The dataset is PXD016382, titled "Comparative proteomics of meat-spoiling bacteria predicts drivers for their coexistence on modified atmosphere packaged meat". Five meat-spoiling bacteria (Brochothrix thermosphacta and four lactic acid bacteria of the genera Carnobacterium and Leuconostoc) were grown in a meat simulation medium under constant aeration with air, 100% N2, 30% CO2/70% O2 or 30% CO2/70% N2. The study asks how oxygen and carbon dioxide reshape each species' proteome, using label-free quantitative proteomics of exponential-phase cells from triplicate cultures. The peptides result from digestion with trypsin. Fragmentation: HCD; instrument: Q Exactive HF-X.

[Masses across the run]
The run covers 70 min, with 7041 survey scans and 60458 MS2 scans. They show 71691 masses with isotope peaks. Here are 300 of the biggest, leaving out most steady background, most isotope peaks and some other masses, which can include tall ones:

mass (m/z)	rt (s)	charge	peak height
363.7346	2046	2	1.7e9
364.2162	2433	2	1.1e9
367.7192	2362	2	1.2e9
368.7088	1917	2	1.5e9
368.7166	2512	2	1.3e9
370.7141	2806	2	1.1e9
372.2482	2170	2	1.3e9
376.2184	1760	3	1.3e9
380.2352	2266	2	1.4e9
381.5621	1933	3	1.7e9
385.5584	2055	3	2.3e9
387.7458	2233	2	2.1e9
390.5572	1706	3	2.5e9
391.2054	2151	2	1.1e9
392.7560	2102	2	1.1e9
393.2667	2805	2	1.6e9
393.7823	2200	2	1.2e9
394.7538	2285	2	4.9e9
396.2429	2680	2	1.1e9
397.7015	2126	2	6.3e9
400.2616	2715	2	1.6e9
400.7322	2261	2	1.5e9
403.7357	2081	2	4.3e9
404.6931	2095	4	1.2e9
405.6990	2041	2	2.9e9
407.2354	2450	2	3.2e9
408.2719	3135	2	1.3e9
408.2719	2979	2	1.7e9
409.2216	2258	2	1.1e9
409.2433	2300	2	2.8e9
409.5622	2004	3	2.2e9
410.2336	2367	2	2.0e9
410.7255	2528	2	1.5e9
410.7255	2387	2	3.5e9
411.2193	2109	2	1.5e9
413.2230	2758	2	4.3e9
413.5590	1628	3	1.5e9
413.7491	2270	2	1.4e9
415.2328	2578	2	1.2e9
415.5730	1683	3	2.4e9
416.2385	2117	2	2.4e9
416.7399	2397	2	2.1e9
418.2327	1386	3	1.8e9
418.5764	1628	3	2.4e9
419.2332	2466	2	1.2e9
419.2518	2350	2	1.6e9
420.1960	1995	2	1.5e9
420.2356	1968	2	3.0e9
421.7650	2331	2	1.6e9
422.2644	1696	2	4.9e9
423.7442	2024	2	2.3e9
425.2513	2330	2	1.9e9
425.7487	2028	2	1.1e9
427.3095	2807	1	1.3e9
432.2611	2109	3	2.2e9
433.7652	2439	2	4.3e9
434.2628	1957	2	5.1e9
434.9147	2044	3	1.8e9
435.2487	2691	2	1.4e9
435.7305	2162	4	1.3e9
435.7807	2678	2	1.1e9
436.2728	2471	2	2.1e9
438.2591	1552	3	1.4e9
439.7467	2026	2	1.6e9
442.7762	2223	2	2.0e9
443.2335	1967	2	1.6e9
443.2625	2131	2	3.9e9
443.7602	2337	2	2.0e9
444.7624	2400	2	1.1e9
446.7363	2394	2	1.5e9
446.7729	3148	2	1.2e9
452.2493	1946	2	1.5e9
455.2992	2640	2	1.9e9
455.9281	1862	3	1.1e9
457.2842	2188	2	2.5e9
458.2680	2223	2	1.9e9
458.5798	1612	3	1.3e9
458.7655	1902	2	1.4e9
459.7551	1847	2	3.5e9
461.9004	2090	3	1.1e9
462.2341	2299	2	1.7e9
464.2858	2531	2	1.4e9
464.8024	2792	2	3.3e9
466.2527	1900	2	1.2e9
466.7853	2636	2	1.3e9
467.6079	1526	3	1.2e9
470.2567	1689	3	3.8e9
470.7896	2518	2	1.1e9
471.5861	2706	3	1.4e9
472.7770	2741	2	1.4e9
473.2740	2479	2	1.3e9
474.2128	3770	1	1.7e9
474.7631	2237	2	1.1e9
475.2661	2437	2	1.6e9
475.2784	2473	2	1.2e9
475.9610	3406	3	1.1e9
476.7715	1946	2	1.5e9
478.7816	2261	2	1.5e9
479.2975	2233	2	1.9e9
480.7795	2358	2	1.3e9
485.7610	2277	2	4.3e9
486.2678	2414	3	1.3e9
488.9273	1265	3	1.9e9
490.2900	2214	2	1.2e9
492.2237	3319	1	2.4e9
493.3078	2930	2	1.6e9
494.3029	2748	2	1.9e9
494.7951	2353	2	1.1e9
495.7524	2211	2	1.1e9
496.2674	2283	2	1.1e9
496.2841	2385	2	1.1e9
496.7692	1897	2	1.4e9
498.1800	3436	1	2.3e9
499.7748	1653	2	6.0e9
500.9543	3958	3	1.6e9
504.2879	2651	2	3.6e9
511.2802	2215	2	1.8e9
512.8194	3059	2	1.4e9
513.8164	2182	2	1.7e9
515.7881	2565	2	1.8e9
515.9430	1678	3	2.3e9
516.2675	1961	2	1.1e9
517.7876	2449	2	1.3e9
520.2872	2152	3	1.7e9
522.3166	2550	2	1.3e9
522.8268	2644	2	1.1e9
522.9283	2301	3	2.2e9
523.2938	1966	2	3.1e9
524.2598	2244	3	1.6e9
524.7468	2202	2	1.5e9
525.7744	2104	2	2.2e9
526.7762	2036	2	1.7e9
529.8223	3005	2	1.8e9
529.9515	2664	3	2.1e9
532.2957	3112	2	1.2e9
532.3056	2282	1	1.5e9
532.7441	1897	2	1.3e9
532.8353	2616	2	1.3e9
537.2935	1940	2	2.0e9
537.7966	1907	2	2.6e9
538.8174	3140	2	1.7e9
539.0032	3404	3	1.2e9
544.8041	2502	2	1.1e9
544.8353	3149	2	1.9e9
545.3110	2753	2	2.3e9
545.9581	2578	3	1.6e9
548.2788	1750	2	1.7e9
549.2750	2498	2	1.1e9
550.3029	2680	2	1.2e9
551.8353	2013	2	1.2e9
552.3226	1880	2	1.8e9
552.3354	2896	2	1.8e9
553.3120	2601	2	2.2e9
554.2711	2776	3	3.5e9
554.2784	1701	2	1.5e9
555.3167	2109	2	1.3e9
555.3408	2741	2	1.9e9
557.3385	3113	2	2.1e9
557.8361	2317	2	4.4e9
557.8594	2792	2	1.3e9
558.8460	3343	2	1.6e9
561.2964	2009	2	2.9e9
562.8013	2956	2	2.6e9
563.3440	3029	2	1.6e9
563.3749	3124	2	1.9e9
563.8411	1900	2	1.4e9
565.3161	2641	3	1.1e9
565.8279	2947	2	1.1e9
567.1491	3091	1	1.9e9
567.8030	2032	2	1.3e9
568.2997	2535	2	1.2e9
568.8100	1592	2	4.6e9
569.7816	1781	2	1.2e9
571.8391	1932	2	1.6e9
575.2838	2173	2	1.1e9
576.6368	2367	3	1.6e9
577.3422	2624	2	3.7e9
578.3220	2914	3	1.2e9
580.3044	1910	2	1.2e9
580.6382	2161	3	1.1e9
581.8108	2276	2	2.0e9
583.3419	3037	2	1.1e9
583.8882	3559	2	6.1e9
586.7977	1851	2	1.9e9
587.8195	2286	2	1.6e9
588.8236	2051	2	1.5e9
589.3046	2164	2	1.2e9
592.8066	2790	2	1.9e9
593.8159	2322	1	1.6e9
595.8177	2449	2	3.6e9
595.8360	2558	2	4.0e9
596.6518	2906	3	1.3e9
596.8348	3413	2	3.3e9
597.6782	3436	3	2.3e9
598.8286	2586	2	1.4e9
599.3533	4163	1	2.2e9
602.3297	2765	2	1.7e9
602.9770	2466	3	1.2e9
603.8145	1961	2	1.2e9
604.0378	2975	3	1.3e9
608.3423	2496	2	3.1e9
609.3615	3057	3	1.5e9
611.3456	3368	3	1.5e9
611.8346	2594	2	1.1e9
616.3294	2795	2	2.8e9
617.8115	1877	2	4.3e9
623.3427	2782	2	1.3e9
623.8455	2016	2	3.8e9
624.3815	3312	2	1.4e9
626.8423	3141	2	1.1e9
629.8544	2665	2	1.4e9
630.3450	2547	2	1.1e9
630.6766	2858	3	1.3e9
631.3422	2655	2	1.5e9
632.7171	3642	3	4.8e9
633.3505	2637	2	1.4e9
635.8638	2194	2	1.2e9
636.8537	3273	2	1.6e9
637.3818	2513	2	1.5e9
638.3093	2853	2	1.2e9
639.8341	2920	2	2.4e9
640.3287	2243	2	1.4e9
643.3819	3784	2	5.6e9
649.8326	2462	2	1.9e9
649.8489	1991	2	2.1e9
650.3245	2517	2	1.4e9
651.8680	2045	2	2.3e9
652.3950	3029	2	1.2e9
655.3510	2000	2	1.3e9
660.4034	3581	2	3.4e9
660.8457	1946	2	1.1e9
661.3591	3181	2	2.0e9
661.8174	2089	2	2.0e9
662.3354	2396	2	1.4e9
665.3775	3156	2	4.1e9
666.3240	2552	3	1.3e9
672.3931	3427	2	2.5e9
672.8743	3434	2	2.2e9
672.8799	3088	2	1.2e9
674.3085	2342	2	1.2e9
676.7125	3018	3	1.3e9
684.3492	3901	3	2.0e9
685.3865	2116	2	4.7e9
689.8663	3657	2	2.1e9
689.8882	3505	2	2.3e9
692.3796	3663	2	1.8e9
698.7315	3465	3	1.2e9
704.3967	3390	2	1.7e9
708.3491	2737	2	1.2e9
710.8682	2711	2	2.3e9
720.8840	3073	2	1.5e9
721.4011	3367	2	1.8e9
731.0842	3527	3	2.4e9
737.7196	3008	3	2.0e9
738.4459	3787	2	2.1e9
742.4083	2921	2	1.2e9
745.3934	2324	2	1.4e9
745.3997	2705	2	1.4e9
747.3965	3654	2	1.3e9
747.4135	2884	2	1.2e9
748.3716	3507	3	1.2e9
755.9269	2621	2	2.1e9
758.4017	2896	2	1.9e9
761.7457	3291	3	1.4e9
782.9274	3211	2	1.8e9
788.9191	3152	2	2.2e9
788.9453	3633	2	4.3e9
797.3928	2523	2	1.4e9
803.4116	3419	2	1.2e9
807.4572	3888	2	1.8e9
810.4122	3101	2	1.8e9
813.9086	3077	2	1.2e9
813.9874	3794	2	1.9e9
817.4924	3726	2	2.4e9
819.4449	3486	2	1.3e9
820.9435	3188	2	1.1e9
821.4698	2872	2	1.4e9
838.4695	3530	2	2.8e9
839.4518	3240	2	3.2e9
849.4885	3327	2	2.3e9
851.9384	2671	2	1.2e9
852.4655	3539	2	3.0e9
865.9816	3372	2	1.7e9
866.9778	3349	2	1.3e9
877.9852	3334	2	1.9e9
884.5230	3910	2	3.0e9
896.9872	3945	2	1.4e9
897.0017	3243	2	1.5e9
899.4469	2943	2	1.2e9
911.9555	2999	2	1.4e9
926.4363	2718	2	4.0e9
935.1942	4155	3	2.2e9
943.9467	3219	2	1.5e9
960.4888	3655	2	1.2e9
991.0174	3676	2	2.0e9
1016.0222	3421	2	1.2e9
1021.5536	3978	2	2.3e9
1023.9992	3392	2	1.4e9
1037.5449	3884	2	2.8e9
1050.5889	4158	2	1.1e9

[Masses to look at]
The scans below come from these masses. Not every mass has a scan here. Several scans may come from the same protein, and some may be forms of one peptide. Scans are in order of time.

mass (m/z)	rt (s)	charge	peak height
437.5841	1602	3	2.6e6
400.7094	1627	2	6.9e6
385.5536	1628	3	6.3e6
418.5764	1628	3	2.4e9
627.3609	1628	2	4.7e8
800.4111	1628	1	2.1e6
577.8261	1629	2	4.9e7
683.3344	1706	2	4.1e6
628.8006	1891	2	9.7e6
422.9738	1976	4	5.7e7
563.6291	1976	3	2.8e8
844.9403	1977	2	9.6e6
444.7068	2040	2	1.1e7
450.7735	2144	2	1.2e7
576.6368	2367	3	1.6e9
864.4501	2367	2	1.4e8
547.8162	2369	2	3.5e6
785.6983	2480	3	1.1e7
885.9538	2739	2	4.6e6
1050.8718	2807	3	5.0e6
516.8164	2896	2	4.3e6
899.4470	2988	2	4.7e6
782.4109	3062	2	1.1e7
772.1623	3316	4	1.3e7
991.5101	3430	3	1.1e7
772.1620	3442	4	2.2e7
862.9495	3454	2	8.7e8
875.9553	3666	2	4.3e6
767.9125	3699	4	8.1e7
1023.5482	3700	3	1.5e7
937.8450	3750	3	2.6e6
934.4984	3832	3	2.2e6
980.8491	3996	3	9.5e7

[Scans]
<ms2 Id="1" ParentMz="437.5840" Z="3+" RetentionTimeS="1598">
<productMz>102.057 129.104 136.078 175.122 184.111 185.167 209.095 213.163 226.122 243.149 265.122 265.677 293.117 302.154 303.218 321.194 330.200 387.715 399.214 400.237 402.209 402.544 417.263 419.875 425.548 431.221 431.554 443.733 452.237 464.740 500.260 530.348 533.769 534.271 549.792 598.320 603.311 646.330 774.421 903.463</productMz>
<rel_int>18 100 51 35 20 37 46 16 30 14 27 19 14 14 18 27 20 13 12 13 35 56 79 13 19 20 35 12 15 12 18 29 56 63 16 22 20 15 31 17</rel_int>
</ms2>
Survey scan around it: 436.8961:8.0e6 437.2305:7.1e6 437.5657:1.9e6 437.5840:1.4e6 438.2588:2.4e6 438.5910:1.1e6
Call: VIVAATTGGH[+57.0215]TAR, speculative
Interpreted peaks: y1 (175.122), y5 (598.320), y9^2+ (464.740), y10^2+ (500.260), y11^2+ (549.792), b2 (213.163), a2 (185.167)

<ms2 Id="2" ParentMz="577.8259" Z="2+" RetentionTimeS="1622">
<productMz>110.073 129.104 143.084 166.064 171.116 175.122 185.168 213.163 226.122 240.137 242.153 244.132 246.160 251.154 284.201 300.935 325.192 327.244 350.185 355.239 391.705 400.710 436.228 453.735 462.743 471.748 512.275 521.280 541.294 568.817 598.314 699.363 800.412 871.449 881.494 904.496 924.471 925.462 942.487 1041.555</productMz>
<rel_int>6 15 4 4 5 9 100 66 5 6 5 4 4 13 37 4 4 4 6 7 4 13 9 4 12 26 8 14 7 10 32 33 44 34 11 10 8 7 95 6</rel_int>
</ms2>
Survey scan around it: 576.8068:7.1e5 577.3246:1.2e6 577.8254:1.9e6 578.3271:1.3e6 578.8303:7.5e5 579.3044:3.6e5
Call: IVAATTGGHTAR, firm
Interpreted peaks: y1 (175.122), y2 (246.160), y5 (541.294), y6 (598.314), y7 (699.363), y7^2+ (350.185), y8 (800.412), y8^2+ (400.710), y9 (871.449), y9^2+ (436.228), y10 (942.487), y10^2+ (471.748), y11 (1041.555), y11^2+ (521.280), b2 (213.163), b3 (284.201), b4 (355.239), y8-18^2+ (391.705), y10-18 (924.471), y10-17 (925.462), y10-18^2+ (462.743), y11-18^2+ (512.275), a2 (185.168), a4 (327.244), p-18^2+ (568.817), internal AA (143.084), internal VA (171.116), internal AAT-18 (226.122), internal VAA (242.153), internal AAT (244.132), immonium H (110.073)

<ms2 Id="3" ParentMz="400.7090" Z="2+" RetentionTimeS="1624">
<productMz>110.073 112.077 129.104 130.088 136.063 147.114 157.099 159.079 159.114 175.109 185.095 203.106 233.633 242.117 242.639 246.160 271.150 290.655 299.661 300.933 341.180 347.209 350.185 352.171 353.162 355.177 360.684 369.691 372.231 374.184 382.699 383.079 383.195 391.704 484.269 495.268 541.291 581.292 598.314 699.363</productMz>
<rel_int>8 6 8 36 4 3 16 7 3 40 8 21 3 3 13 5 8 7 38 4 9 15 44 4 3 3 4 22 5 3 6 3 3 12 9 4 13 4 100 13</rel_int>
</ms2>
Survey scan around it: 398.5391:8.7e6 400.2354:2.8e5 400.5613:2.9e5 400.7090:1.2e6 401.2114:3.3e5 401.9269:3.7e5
Against scan 2, the neutral mass is about 354.23 Da lighter. Shared peaks include that scan's y2, y5, y6, y7 and y7^2+.
Call: TTGGHTAR, firm
Interpreted peaks: y2 (246.160), y3 (347.209), y4 (484.269), y4^2+ (242.639), y5 (541.291), y5^2+ (271.150), y6 (598.314), y6^2+ (299.661), y7 (699.363), y7^2+ (350.185), b2 (203.106), y4-18^2+ (233.633), y6-17 (581.292), y6-18^2+ (290.655), y7-18^2+ (341.180), b2-18 (185.095), b3-18 (242.117), a2 (175.109), p-18^2+ (391.704), internal TG (159.079), internal TGGH (353.162), immonium H (110.073)

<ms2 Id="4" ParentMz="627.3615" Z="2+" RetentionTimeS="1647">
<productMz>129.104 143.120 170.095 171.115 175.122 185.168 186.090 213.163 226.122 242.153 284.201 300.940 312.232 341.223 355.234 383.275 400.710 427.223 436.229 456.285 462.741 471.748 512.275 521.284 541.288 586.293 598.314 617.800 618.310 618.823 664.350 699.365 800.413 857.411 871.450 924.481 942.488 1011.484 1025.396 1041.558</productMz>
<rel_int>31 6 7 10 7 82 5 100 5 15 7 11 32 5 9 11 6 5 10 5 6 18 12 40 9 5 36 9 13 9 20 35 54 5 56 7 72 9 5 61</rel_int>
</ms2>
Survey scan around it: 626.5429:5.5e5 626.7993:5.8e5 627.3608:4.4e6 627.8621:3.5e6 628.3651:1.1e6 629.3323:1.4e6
Against scan 2, this peptide measures about 99.07 Da heavier. The two peak together, so the shorter may have broken off the longer in the ion source. Recurring here: that scan's y8, y8^2+, y9, y9^2+, y10, y10^2+, y11 and y11^2+. Moved by the same mass: that scan's b2 to 312.232 (b3 here), b3 to 383.275 (b4 here).
Call: VIVAATTGGHTAR, firm
Interpreted peaks: y1 (175.122), y5 (541.288), y6 (598.314), y7 (699.365), y8 (800.413), y8^2+ (400.710), y9 (871.450), y9^2+ (436.229), y10 (942.488), y10^2+ (471.748), y11 (1041.558), y11^2+ (521.284), b2 (213.163), b3 (312.232), b4 (383.275), y9-18^2+ (427.223), y10-18 (924.481), y10-18^2+ (462.741), y11-18^2+ (512.275), a2 (185.168), internal VA-28 (143.120), internal VA (171.115), internal VAA (242.153), internal IVA (284.201)

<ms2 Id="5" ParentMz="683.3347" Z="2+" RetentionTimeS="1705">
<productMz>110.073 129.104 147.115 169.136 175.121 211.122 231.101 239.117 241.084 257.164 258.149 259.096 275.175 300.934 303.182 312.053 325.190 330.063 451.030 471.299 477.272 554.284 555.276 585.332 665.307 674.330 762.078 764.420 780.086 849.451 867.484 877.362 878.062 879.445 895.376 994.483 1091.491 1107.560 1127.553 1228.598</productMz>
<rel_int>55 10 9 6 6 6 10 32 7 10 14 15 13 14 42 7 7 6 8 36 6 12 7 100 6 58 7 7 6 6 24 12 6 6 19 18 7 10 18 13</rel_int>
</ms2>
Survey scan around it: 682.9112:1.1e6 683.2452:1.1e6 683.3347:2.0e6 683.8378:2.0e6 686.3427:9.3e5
Call: EEIDDSSIDSKK, firm
Interpreted peaks: y1 (147.115), y4 (477.272), y7 (764.420), y8 (879.445), y9 (994.483), y10 (1107.560), y10^2+ (554.284), b2 (259.096), y1-18 (129.104), b2-18 (241.084), a2 (231.101), p-18^2+ (674.330)

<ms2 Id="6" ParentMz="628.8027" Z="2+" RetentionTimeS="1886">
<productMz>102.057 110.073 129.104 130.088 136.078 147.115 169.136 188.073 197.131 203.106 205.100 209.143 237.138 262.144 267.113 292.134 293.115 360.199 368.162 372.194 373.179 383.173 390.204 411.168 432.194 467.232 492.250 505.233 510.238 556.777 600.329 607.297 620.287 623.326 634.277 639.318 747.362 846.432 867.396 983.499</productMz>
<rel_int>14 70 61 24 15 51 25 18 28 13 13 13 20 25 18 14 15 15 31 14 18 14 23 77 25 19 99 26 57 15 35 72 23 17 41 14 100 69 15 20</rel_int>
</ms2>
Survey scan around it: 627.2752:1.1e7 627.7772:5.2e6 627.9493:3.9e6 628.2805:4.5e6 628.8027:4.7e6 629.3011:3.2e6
Call: [+43.0058]-TEHVIEDQDK, good
Interpreted peaks: y1 (147.115), y2 (262.144), y3 (390.204), y4 (505.233), y5 (634.277), y6 (747.362), y7 (846.432), y8 (983.499), y8^2+ (492.250), y9^2+ (556.777), b3 (411.168), b4 (510.238), b5 (623.326), b7 (867.396), y1-18 (129.104), y1-17 (130.088), y3-18 (372.194), y3-17 (373.179), a3 (383.173), p-17^2+ (620.287), internal HV-28 (209.143), internal HV (237.138), internal EH (267.113), immonium E (102.057), immonium H (110.073)

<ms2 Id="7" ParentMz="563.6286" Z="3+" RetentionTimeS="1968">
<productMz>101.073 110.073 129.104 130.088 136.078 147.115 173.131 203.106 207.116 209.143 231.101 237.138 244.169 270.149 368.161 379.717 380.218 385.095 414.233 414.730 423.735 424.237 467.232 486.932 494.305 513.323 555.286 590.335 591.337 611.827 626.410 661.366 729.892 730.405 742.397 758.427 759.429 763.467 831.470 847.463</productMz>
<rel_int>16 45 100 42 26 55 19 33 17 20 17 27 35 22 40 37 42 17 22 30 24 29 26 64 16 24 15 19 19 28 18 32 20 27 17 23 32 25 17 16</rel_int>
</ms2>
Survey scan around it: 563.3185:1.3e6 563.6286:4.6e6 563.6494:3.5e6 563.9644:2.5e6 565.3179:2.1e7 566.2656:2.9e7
Call: TEHVIEDQDKAYLK, good
Interpreted peaks: y1 (147.115), y4 (494.305), y9^2+ (555.286), y10^2+ (611.827), y11^2+ (661.366), y12^2+ (729.892), y12^3+ (486.932), b2 (231.101), b3 (368.161), b4 (467.232), y1-18 (129.104), y1-17 (130.088), a2 (203.106), immonium Q (101.073), immonium H (110.073), immonium Y (136.078)

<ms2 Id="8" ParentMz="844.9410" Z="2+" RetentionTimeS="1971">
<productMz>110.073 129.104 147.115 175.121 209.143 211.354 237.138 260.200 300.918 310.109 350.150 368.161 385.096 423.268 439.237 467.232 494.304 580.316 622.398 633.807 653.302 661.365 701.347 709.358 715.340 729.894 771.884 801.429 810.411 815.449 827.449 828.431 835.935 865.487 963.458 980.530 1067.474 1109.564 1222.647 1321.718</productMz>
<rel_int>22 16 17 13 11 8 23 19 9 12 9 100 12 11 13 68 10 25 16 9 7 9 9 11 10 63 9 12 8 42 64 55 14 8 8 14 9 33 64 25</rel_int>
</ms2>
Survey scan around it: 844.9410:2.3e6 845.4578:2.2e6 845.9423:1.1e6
Same neutral mass as scan 7, at another charge and at about the same time. Recurring here: scan 7's b3, b4, y1, y4, y11^2+ and y12^2+.
Call: TEHVIEDQDKAYLK, firm
Interpreted peaks: y1 (147.115), y2 (260.200), y3 (423.268), y4 (494.304), y5 (622.398), y7 (865.487), y9 (1109.564), y10 (1222.647), y11 (1321.718), y11^2+ (661.365), y12^2+ (729.894), b3 (368.161), b4 (467.232), b5 (580.316), b6 (709.358), b9 (1067.474), b11^2+ (633.807), b12^2+ (715.340), b13^2+ (771.884), y1-18 (129.104), b3-18 (350.150), a4 (439.237), p-18^2+ (835.935), internal HV-28 (209.143), internal HV (237.138), immonium H (110.073)

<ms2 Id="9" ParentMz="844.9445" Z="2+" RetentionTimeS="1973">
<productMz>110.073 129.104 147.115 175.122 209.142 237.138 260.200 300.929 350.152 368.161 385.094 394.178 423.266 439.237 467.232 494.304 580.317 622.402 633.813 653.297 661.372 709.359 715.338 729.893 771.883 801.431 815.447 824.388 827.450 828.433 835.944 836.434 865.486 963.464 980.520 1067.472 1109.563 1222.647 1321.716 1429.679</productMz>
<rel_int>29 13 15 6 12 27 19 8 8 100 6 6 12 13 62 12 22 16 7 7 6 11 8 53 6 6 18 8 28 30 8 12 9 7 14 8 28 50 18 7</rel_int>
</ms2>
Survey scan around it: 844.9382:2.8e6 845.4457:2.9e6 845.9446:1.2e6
Same precursor as scan 8 and at about the same time. The peaks in common include that scan's y3, y4, y5, y7, y9, y10, y11 and y12^2+.
Call: TEHVIEDQDKAYLK, firm
Interpreted peaks: y1 (147.115), y2 (260.200), y3 (423.266), y4 (494.304), y5 (622.402), y7 (865.486), y8 (980.520), y9 (1109.563), y10 (1222.647), y11 (1321.716), y12^2+ (729.893), b3 (368.161), b4 (467.232), b5 (580.317), b6 (709.359), b7 (824.388), b9 (1067.472), b11^2+ (633.813), b12 (1429.679), b12^2+ (715.338), b13^2+ (771.883), y1-18 (129.104), b3-18 (350.152), a4 (439.237), p-17^2+ (836.434), internal HV-28 (209.142), internal HV (237.138), immonium H (110.073)

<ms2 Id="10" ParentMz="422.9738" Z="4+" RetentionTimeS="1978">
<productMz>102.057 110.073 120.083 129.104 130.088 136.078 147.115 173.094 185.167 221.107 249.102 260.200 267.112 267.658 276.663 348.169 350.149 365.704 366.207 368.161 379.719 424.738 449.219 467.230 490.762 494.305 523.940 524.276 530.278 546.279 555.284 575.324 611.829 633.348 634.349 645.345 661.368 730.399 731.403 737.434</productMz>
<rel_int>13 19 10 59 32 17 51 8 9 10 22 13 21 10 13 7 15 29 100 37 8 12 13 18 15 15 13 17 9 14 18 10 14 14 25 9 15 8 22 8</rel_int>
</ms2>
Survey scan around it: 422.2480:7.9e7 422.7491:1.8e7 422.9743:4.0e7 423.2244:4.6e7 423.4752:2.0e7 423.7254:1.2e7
The same neutral mass as scan 8, in a different charge state and at about the same time. Recurring here: that scan's b3, b4, y1, y2, y4 and y11^2+.
Call: TEHVIEDQDKAYLK, firm
Interpreted peaks: y1 (147.115), y2 (260.200), y4 (494.305), y6 (737.434), y8^2+ (490.762), y9^2+ (555.284), y10^2+ (611.829), y11^2+ (661.368), b3 (368.161), b4 (467.230), y1-18 (129.104), y1-17 (130.088), y7-17^2+ (424.738), y9-18^2+ (546.279), b3-18 (350.149), b4-18 (449.219), immonium E (102.057), immonium H (110.073), immonium Y (136.078)

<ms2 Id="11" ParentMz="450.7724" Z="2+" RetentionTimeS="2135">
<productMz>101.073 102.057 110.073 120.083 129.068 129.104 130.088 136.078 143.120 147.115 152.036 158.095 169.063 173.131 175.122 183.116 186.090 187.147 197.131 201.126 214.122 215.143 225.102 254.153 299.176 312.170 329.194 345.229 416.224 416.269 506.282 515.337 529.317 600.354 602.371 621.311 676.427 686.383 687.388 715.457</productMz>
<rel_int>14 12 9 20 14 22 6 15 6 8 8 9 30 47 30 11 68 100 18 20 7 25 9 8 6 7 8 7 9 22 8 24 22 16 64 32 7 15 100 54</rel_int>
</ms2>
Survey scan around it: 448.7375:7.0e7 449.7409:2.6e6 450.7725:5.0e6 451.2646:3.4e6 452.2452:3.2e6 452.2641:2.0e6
Call: GQLSVAVAR, firm
Interpreted peaks: y1 (175.122), y3 (345.229), y4 (416.269), y5 (515.337), y6 (602.371), y7 (715.457), b2 (186.090), b3 (299.176), b2-17 (169.063), a2 (158.095), immonium Q (101.073)

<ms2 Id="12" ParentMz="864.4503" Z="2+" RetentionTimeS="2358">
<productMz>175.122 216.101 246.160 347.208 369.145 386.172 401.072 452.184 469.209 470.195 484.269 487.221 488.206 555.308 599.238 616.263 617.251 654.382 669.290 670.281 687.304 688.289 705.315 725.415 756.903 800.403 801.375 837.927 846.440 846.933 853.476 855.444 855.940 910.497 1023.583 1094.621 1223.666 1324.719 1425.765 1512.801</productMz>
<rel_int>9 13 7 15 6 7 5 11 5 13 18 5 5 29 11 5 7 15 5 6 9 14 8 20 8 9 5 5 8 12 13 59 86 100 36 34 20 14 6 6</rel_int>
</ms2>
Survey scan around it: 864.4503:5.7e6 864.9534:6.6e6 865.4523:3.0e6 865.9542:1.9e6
Call: QSSTTEAIGQAVAHTAR, firm
Interpreted peaks: y1 (175.122), y2 (246.160), y3 (347.208), y4 (484.269), y5 (555.308), y6 (654.382), y7 (725.415), y8 (853.476), y9 (910.497), y10 (1023.583), y11 (1094.621), y12 (1223.666), y13 (1324.719), y14 (1425.765), y15 (1512.801), y15^2+ (756.903), b2 (216.101), b7 (705.315), b4-18 (386.172), b5-18 (487.221), b5-17 (488.206), b6-18 (616.263), b6-17 (617.251), b7-18 (687.304), b7-17 (688.289), b8-17 (801.375), p-18^2+ (855.444), p-17^2+ (855.940)

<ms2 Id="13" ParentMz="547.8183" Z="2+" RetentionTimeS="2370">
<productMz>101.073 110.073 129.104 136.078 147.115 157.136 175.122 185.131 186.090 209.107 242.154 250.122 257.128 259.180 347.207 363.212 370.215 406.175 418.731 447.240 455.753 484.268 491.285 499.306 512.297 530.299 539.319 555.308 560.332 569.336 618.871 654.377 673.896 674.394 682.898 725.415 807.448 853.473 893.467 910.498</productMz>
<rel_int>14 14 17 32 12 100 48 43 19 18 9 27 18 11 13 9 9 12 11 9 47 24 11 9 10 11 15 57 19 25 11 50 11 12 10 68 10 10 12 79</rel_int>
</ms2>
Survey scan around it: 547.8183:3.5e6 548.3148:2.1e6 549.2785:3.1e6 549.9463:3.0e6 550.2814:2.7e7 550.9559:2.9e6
Relative to scan 12, this peptide measures about 633.26 Da lighter. The two peak together, so the shorter may have broken off the longer in the ion source. Shared peaks include scan 12's y1, y3, y4, y5, y6, y7, y8 and y9.
Call: AIGQAVAHTAR, firm
Interpreted peaks: y1 (175.122), y3 (347.207), y4 (484.268), y5 (555.308), y6 (654.377), y7 (725.415), y7^2+ (363.212), y8 (853.473), y9 (910.498), y9^2+ (455.753), y10^2+ (512.297), b2 (185.131), b3 (242.154), b4 (370.215), y8-17^2+ (418.731), y9-17 (893.467), y9-17^2+ (447.240), a2 (157.136), internal GQ (186.090), internal AH (209.107), internal GQA (257.128), immonium Q (101.073), immonium H (110.073)

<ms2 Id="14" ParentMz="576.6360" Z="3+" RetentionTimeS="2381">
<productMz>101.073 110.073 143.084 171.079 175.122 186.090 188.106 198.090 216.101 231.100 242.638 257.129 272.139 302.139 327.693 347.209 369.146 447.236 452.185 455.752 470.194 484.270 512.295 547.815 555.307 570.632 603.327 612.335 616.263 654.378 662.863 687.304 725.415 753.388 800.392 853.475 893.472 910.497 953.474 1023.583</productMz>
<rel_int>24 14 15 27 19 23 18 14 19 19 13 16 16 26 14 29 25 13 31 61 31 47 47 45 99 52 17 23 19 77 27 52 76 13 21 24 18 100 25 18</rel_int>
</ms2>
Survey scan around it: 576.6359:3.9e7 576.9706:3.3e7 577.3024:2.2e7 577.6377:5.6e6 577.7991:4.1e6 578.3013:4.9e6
The same neutral mass as scan 12, in a different charge state and at about the same time. The peaks in common include that scan's y3, y4, y5, y6, y7, y8, y9 and y10.
Call: QSSTTEAIGQAVAHTAR, firm
Interpreted peaks: y1 (175.122), y3 (347.209), y4 (484.270), y4^2+ (242.638), y5 (555.307), y6 (654.378), y6^2+ (327.693), y7 (725.415), y8 (853.475), y9 (910.497), y9^2+ (455.752), y10 (1023.583), y10^2+ (512.295), y11^2+ (547.815), y12^2+ (612.335), y13^2+ (662.863), b2 (216.101), y9-17 (893.472), y9-17^2+ (447.236), y12-18^2+ (603.327), b2-18 (198.090), b6-18 (616.263), b7-18 (687.304), b8-18 (800.392), a1 (101.073), a2 (188.106), p-18^3+ (570.632), internal GQ (186.090), internal TE (231.100), internal GQA (257.129), internal TEA (302.139), immonium H (110.073)

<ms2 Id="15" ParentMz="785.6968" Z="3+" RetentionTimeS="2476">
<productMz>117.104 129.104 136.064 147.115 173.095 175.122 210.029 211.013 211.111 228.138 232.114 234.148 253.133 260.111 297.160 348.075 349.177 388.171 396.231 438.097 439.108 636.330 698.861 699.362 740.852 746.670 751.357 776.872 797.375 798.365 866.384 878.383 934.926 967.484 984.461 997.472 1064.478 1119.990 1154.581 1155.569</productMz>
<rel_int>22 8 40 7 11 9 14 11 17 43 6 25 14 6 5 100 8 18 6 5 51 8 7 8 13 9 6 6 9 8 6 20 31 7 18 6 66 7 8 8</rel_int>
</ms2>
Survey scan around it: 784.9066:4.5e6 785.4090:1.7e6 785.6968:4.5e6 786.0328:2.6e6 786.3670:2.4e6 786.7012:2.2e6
Call: VQC[+57.0215]VLC[+57.0215]DSREEIDDSSIDSK, firm
Interpreted peaks: y1 (147.115), y2 (234.148), y3 (349.177), y6 (636.330), y7 (751.357), y8 (866.384), y13^2+ (740.852), y14^2+ (798.365), y15^2+ (878.383), y16^2+ (934.926), y17^2+ (984.461), y18^2+ (1064.478), b2 (228.138), b3 (388.171), y1-18 (129.104), y19-17^2+ (1119.990), b2-17 (211.111), internal C[+57.0215]V-28 (232.114), internal C[+57.0215]V (260.111)

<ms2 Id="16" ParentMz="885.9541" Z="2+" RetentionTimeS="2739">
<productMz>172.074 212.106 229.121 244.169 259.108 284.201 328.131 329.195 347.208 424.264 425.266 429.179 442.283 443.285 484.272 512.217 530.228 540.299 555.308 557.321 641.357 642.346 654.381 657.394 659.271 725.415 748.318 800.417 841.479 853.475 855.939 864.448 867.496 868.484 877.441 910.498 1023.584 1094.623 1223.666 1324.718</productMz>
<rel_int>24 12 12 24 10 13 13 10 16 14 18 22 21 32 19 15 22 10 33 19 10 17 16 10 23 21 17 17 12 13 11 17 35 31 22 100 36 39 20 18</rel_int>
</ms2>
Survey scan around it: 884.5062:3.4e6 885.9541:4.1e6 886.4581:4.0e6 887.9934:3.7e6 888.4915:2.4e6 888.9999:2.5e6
Relative to scan 14, this peptide measures about 43.01 Da heavier. The peaks in common include scan 14's y3, y4, y5, y6, y7, y8, y9 and y10. Moved by the same mass: that scan's b2 to 259.108.
Call: [+43.0058]-QSSTTEAIGQAVAHTAR, good
Interpreted peaks: y3 (347.208), y4 (484.272), y5 (555.308), y6 (654.381), y7 (725.415), y8 (853.475), y9 (910.498), y10 (1023.584), y11 (1094.623), y12 (1223.666), y13 (1324.718), y16^2+ (800.417), b1 (172.074), b2 (259.108), b7 (748.318), y3-18 (329.195), b3-18 (328.131), b4-18 (429.179), b5-18 (530.228), b6-18 (659.271), p-17^2+ (877.441)

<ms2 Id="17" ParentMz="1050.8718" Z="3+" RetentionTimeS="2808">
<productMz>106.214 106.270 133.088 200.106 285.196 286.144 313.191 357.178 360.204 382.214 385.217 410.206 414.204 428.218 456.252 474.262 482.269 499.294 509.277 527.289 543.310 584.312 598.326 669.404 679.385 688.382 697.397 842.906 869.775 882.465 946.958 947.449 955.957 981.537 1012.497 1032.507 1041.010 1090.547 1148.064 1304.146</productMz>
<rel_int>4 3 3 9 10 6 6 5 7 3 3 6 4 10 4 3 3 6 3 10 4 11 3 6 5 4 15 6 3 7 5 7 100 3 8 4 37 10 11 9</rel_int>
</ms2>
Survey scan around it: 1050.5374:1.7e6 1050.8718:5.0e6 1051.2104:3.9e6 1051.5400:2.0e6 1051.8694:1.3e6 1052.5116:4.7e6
Call: not identified

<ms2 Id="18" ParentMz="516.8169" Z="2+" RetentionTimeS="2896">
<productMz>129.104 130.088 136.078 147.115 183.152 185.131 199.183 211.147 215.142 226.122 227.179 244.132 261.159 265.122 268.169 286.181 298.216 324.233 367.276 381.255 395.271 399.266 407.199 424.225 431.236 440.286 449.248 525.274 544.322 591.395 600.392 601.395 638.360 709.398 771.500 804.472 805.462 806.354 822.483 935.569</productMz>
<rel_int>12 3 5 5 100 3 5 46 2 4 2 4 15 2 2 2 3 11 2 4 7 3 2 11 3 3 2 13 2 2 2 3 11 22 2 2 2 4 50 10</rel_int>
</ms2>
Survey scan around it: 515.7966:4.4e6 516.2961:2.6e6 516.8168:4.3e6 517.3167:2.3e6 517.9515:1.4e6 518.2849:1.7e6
Call: PILALTYNK, firm
Interpreted peaks: y1 (147.115), y2 (261.159), y3 (424.225), y4 (525.274), y5 (638.360), y6 (709.398), y7 (822.483), y8 (935.569), b2 (211.147), b3 (324.233), b4 (395.271), y1-18 (129.104), y1-17 (130.088), y2-17 (244.132), y3-17 (407.199), y7-18 (804.472), y7-17 (805.462), b6-18 (591.395), a2 (183.152), a4 (367.276), internal LA (185.131), internal IL-28 (199.183), internal LT (215.142), internal IL (227.179), internal TY (265.122), internal ALT-18 (268.169), internal ALT (286.181), internal ILA (298.216), internal LALT (399.266), internal ALTY (449.248), immonium Y (136.078)

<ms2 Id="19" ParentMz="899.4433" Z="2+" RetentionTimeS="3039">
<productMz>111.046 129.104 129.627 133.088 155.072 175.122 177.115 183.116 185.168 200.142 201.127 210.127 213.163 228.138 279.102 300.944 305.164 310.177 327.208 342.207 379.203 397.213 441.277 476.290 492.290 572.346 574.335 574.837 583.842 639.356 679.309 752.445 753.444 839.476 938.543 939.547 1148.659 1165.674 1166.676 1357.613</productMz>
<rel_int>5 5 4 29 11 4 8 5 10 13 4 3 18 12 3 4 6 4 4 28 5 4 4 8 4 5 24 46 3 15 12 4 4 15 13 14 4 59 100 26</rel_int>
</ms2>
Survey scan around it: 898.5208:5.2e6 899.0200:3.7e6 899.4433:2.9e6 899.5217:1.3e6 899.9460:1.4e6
Call: LVEVPSGTDEMFASSTK, tentative
Interpreted peaks: y13 (1357.613), y13^2+ (679.309), b2 (213.163), b3 (342.207), b4 (441.277), y1-18 (129.104), a2 (185.168)

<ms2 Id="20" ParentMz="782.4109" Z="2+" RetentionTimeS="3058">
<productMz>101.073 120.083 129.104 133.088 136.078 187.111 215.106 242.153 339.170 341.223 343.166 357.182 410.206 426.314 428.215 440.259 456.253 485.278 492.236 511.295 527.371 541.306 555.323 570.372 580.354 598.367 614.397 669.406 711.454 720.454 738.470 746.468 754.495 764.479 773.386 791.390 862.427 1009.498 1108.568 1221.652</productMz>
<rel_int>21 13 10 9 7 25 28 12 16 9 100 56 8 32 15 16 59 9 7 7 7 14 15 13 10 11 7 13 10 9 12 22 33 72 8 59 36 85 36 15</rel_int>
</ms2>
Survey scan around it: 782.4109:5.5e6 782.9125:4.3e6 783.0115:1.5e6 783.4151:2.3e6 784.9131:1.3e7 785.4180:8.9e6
Call: DVQLVFAPTTSEEK, firm
Interpreted peaks: y4 (492.236), y7 (791.390), y8 (862.427), y9 (1009.498), y10 (1108.568), y11 (1221.652), b2 (215.106), b3 (343.166), b4 (456.253), b5 (555.323), y1-18 (129.104), y7-18 (773.386), a2 (187.111), internal QL (242.153), internal VQL (341.223), immonium Q (101.073), immonium F (120.083)

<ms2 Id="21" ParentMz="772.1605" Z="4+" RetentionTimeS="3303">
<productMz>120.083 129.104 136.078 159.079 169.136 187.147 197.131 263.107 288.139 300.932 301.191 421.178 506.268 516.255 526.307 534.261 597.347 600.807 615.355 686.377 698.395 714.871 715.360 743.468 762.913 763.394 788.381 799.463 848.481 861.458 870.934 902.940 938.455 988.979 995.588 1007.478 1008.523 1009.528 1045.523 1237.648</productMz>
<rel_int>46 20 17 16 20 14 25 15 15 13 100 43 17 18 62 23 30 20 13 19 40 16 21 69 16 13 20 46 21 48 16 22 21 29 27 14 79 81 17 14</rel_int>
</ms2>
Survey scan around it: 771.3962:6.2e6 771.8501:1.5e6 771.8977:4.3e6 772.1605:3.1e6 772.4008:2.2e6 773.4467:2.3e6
Call: KC[+57.0215]NLLGLPVITATQM[+15.9949]LDSMQNNPRPTR via the M+1 peak, good
Interpreted peaks: y10^2+ (600.807), y12^2+ (714.871), y13^2+ (788.381), y15^2+ (902.940), y16^2+ (938.455), y17^2+ (988.979), y18^2+ (1045.523), b6 (686.377), b7 (799.463), b9 (995.588), y15-64^2+ (870.934)

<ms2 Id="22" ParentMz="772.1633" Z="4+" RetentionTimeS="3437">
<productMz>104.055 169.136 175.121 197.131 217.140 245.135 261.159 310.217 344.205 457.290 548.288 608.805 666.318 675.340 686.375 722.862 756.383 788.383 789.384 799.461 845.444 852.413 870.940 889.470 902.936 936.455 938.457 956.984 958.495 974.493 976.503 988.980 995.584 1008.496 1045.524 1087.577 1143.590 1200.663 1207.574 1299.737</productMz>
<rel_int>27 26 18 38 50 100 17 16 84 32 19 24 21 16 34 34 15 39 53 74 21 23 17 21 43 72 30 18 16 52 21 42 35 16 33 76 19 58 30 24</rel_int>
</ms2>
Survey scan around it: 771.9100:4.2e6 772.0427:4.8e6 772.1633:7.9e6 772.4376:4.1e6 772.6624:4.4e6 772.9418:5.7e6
Call: KC[+57.0215]NLLGLPVITATQMLDSM[+15.9949]QNNPRPTR via the M+1 peak, good
Interpreted peaks: y1 (175.121), y10^2+ (608.805), y11^2+ (666.318), y12^2+ (722.862), y13^2+ (788.383), y14^2+ (852.413), y15^2+ (902.936), y16^2+ (938.457), y17^2+ (988.980), y18^2+ (1045.524), y20^2+ (1143.590), b6 (686.375), b7 (799.461), b9 (995.584), y13-64^2+ (756.383), y15-64^2+ (870.940), y17-64^2+ (956.984), internal LPV (310.217), immonium M (104.055)

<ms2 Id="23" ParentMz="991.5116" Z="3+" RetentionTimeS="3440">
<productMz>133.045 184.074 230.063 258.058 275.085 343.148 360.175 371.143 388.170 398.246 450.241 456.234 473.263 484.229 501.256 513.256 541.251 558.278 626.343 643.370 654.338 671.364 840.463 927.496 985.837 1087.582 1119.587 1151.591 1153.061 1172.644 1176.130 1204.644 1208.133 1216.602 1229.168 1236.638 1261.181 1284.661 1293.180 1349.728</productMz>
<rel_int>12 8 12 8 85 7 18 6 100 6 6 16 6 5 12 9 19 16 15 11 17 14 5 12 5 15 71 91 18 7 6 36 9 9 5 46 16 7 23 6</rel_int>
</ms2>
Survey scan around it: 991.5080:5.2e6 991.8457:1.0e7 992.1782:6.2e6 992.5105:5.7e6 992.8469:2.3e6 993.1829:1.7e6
Call: C[+57.0215]NLLGLPVITATQM[+15.9949]LDSM[+15.9949]QNNPRPTR, tentative
Interpreted peaks: y10 (1216.602), y20^2+ (1151.591), y21^2+ (1208.133), y22^2+ (1236.638), y23^2+ (1293.180), y24^2+ (1349.728), b2 (275.085), b3 (388.170), b4 (501.256), b5 (558.278), b6 (671.364), y20-64^2+ (1119.587), y21-64^2+ (1176.130), y22-64^2+ (1204.644), y23-64^2+ (1261.181), y23-17^2+ (1284.661), b2-17 (258.058), b3-17 (371.143), b4-17 (484.229), b5-17 (541.251), b6-17 (654.338), a1 (133.045), a3 (360.175), a4 (473.263), a6 (643.370), p-17^3+ (985.837), internal NLLG (398.246)

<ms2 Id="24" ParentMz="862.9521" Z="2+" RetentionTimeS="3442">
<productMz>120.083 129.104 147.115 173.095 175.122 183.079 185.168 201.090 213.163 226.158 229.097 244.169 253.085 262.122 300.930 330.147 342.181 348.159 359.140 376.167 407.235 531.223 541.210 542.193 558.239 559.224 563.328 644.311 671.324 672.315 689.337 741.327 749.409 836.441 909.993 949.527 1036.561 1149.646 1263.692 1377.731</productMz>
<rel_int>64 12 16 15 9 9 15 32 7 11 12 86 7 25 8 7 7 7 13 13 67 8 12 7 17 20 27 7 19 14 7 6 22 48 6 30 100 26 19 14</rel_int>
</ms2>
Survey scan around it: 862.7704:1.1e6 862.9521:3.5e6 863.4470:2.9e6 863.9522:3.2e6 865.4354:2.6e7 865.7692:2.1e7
Call: EAFNNLSLSWGVYPK, firm
Interpreted peaks: y1 (147.115), y2 (244.169), y3 (407.235), y5 (563.328), y6 (749.409), y7 (836.441), y8 (949.527), y9 (1036.561), y10 (1149.646), y11 (1263.692), y12 (1377.731), b2 (201.090), b3 (348.159), b6 (689.337), y1-18 (129.104), y2-18 (226.158), b2-18 (183.079), b3-18 (330.147), b5-18 (558.239), b5-17 (559.224), b6-18 (671.324), b6-17 (672.315), a2 (173.095), internal NN (229.097), internal FN (262.122), internal NNL (342.181), internal FNN (376.167), immonium F (120.083)

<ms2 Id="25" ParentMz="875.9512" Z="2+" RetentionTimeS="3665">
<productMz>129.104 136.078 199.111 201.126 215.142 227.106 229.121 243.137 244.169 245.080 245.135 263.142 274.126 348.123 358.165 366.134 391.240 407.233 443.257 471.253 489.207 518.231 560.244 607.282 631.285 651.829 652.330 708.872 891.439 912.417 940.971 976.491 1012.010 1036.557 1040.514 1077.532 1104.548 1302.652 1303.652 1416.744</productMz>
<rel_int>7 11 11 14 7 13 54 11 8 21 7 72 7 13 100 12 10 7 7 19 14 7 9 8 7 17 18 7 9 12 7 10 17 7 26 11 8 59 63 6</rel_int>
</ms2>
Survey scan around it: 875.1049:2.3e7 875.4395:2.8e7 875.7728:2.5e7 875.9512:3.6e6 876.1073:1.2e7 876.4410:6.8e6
Call: no peptide assigned

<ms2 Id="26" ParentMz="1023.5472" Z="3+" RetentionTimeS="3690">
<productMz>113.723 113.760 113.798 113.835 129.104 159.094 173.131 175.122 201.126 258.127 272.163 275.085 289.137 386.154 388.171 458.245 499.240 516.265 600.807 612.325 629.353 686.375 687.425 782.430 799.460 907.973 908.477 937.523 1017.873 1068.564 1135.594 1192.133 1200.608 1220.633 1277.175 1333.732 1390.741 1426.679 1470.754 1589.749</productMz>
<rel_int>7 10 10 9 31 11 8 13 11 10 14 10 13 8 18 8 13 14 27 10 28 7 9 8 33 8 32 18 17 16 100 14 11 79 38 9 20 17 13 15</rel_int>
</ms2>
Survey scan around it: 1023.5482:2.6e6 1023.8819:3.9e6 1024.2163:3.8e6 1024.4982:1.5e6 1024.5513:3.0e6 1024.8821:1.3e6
Call: KC[+57.0215]NLLGLPVITATQMLDSMQNNPRPTR, good
Interpreted peaks: y1 (175.122), y10 (1200.608), y10^2+ (600.807), y20^2+ (1135.594), y21^2+ (1192.133), y22^2+ (1220.633), y23^2+ (1277.175), y24^2+ (1333.732), y25^2+ (1390.741), y26^2+ (1470.754), b2 (289.137), b4 (516.265), b5 (629.353), b6 (686.375), b7 (799.460), b3-17 (386.154), b4-17 (499.240), b5-17 (612.325), b7-17 (782.430), p-17^3+ (1017.873), internal C[+57.0215]N (275.085), internal C[+57.0215]NL (388.171)
Probably mixed in: TVAWYDNEMSYTAQLVR, charge 2, m/z 1024.00; its peaks: b2 (201.126), b3 (272.163), b4 (458.245), y6 (687.425), y8 (937.523), y9 (1068.564), y12 (1426.679), y13 (1589.749)

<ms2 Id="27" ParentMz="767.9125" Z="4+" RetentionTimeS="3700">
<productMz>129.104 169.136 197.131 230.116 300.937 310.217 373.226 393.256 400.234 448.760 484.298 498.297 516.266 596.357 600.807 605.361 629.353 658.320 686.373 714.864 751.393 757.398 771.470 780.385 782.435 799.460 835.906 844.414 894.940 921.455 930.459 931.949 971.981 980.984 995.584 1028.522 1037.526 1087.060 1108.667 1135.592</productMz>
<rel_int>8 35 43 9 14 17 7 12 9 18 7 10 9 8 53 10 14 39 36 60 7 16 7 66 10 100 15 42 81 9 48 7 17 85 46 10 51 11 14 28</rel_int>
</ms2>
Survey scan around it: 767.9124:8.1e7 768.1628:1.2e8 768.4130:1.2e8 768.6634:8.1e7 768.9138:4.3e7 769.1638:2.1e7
Same neutral mass as scan 26, in a different charge state and at about the same time. Shared peaks include scan 26's b4, b5, b6, b7, y10^2+ and y20^2+.
Call: KC[+57.0215]NLLGLPVITATQMLDSMQNNPRPTR, firm
Interpreted peaks: y3 (373.226), y10^2+ (600.807), y11^2+ (658.320), y12^2+ (714.864), y13^2+ (780.385), y14^2+ (844.414), y15^2+ (894.940), y16^2+ (930.459), y17^2+ (980.984), y18^2+ (1037.526), y19^2+ (1087.060), y20^2+ (1135.592), y20^3+ (757.398), b4 (516.266), b5 (629.353), b6 (686.373), b7 (799.460), b7^2+ (400.234), b8^2+ (448.760), b9 (995.584), b9^2+ (498.297), b10 (1108.667), b11^2+ (605.361), y14-17^2+ (835.906), y16-18^2+ (921.455), y17-18^2+ (971.981), y18-18^2+ (1028.522), b7-17 (782.435), b11-18^2+ (596.357), a7 (771.470), internal PV-28 (169.136), internal PV (197.131), internal TQ (230.116), internal LPV (310.217)

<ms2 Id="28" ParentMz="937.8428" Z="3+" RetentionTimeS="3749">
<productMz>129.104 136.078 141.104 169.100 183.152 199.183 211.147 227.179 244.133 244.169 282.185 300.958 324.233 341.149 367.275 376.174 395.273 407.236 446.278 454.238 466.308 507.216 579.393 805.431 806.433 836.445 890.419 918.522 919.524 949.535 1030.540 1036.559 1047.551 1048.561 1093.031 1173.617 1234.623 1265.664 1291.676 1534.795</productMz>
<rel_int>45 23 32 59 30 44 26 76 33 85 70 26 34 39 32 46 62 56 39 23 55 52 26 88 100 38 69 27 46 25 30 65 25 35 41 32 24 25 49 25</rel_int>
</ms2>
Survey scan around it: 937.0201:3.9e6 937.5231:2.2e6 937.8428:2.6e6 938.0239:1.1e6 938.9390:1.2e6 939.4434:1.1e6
Call: APILALTYNKEAFN[+0.9840]NLSLSWGVYPK via the M+1 peak, tentative or APILALTYN[+0.9840]KEAFNNLSLSWGVYPK via the M+1 peak, speculative or APILALTYNKEAFNN[+0.9840]LSLSWGVYPK via the M+1 peak, speculative
Interpreted peaks for the first candidate: y2 (244.169), y3 (407.236), y7 (836.445), y8 (949.535), y9 (1036.559), b2 (169.100), b3 (282.185), b4 (395.273), b5 (466.308), b6 (579.393), y1-18 (129.104), a2 (141.104), a4 (367.275), internal PIL (324.233), immonium Y (136.078)

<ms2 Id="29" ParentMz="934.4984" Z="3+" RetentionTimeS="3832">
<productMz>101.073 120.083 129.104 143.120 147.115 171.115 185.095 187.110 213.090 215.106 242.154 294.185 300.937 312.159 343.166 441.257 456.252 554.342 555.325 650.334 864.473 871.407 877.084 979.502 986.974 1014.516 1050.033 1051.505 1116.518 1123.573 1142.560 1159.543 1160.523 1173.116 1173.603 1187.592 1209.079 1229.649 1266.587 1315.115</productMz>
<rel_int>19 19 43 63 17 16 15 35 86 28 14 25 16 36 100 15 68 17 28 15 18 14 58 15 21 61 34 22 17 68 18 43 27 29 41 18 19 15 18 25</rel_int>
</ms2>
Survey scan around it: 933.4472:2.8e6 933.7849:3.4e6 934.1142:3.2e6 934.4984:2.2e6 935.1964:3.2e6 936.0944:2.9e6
Call: DVQLVFAPTTSEEKLYDTLGEFAAR via the M+1 peak, good
Interpreted peaks: y6 (650.334), y8 (864.473), y9 (979.502), y10 (1142.560), y18^2+ (1014.516), y19^2+ (1050.033), y20^2+ (1123.573), y21^2+ (1173.116), y22^2+ (1229.649), b2 (215.106), b3 (343.166), b4 (456.252), b5 (555.325), a2 (187.110), immonium Q (101.073), immonium F (120.083)

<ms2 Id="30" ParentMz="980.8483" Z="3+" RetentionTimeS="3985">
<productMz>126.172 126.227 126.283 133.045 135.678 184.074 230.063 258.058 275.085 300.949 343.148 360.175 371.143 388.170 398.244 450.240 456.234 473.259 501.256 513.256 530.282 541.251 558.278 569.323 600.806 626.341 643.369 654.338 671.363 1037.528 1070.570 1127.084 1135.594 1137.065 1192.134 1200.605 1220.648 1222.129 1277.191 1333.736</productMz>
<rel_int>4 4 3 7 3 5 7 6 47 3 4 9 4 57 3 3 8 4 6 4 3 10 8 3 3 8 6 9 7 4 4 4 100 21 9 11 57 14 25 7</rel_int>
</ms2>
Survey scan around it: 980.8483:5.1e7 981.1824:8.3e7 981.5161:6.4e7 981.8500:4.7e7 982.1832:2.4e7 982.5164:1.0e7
Relative to scan 26, this peptide measures about 128.10 Da lighter. Recurring here: scan 26's y10, y10^2+, y20^2+, y21^2+, y22^2+, y23^2+ and y24^2+. Moved by the same mass: that scan's b4 to 388.170 (b3 here), b5 to 501.256 (b4 here), b6 to 558.278 (b5 here), b7 to 671.363 (b6 here).
Call: C[+57.0215]NLLGLPVITATQMLDSMQNNPRPTR, good
Interpreted peaks: y10 (1200.605), y10^2+ (600.806), y18^2+ (1037.528), y20^2+ (1135.594), y21^2+ (1192.134), y22^2+ (1220.648), y23^2+ (1277.191), y24^2+ (1333.736), b2 (275.085), b3 (388.170), b4 (501.256), b5 (558.278), b6 (671.363), y20-17^2+ (1127.084), b2-17 (258.058), b3-17 (371.143), b5-17 (541.251), b6-17 (654.338), a1 (133.045), a3 (360.175), a4 (473.259), a5 (530.282), a6 (643.369), internal NLLG (398.244)

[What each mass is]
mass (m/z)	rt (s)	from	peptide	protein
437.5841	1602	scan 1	VIVAATTGGH[+57.0215]TAR (only a guess)	pyk, if the peptide is right
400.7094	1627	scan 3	TTGGHTAR	pyk
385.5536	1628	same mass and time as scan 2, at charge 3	IVAATTGGHTAR	pyk
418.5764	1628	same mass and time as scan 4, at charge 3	VIVAATTGGHTAR	pyk
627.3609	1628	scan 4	VIVAATTGGHTAR	pyk
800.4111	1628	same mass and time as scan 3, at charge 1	TTGGHTAR	pyk
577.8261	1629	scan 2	IVAATTGGHTAR	pyk
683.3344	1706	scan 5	EEIDDSSIDSKK	DUF2197 domain-containing protein (A0A291KDZ4)
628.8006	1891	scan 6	[+43.0058]-TEHVIEDQDK	pyk
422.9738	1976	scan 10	TEHVIEDQDKAYLK	pyk
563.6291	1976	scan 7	TEHVIEDQDKAYLK	pyk
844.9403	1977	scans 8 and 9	TEHVIEDQDKAYLK	pyk
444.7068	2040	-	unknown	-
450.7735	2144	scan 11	GQLSVAVAR	deoR
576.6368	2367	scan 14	QSSTTEAIGQAVAHTAR	pyk
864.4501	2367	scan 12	QSSTTEAIGQAVAHTAR	pyk
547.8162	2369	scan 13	AIGQAVAHTAR	pyk
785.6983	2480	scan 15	VQC[+57.0215]VLC[+57.0215]DSREEIDDSSIDSK	DUF2197 domain-containing protein (A0A291KDZ4)
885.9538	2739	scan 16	[+43.0058]-QSSTTEAIGQAVAHTAR	pyk
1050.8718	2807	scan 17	unknown	-
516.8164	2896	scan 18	PILALTYNK	pyk
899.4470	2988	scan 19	LVEVPSGTDEMFASSTK (uncertain)	pyk, if the peptide is right
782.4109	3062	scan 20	DVQLVFAPTTSEEK	deoR
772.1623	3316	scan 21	KC[+57.0215]NLLGLPVITATQM[+15.9949]LDSMQNNPRPTR via the M+1 peak	pyk
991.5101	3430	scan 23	C[+57.0215]NLLGLPVITATQM[+15.9949]LDSM[+15.9949]QNNPRPTR (uncertain)	pyk, if the peptide is right
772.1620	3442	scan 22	KC[+57.0215]NLLGLPVITATQMLDSM[+15.9949]QNNPRPTR via the M+1 peak	pyk
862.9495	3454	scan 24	EAFNNLSLSWGVYPK	pyk
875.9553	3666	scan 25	unknown	-
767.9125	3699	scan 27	KC[+57.0215]NLLGLPVITATQMLDSMQNNPRPTR	pyk
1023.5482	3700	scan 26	KC[+57.0215]NLLGLPVITATQMLDSMQNNPRPTR	pyk
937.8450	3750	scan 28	APILALTYNKEAFN[+0.9840]NLSLSWGVYPK via the M+1 peak (uncertain)	pyk
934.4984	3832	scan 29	DVQLVFAPTTSEEKLYDTLGEFAAR via the M+1 peak	deoR
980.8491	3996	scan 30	C[+57.0215]NLLGLPVITATQMLDSMQNNPRPTR	pyk

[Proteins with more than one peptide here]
- Scans 2, 3, 4, 6, 7, 8, 9, 10, 12, 13, 14, 16, 18, 21, 22, 24, 26, 27, 28 and 30: 12 peptides of Pyruvate kinase (pyk, A0A1D2LXA8). These scans cover residues 267-293, 336-349, 353-369, 375-387 and 396-420 of its 474 residues. Scans 1, 19 and 23 may belong here too.
- Scans 5 and 15: 2 peptides of DUF2197 domain-containing protein (CNY62_02300, A0A291KDZ4). These scans cover residues 9-29 of its 73 residues.
- Scans 11, 20 and 29: 3 peptides of RNA polymerase subunit sigma-70 (deoR, A0A1D2LIC1). These scans cover residues 6-14 and 76-100 of its 314 residues.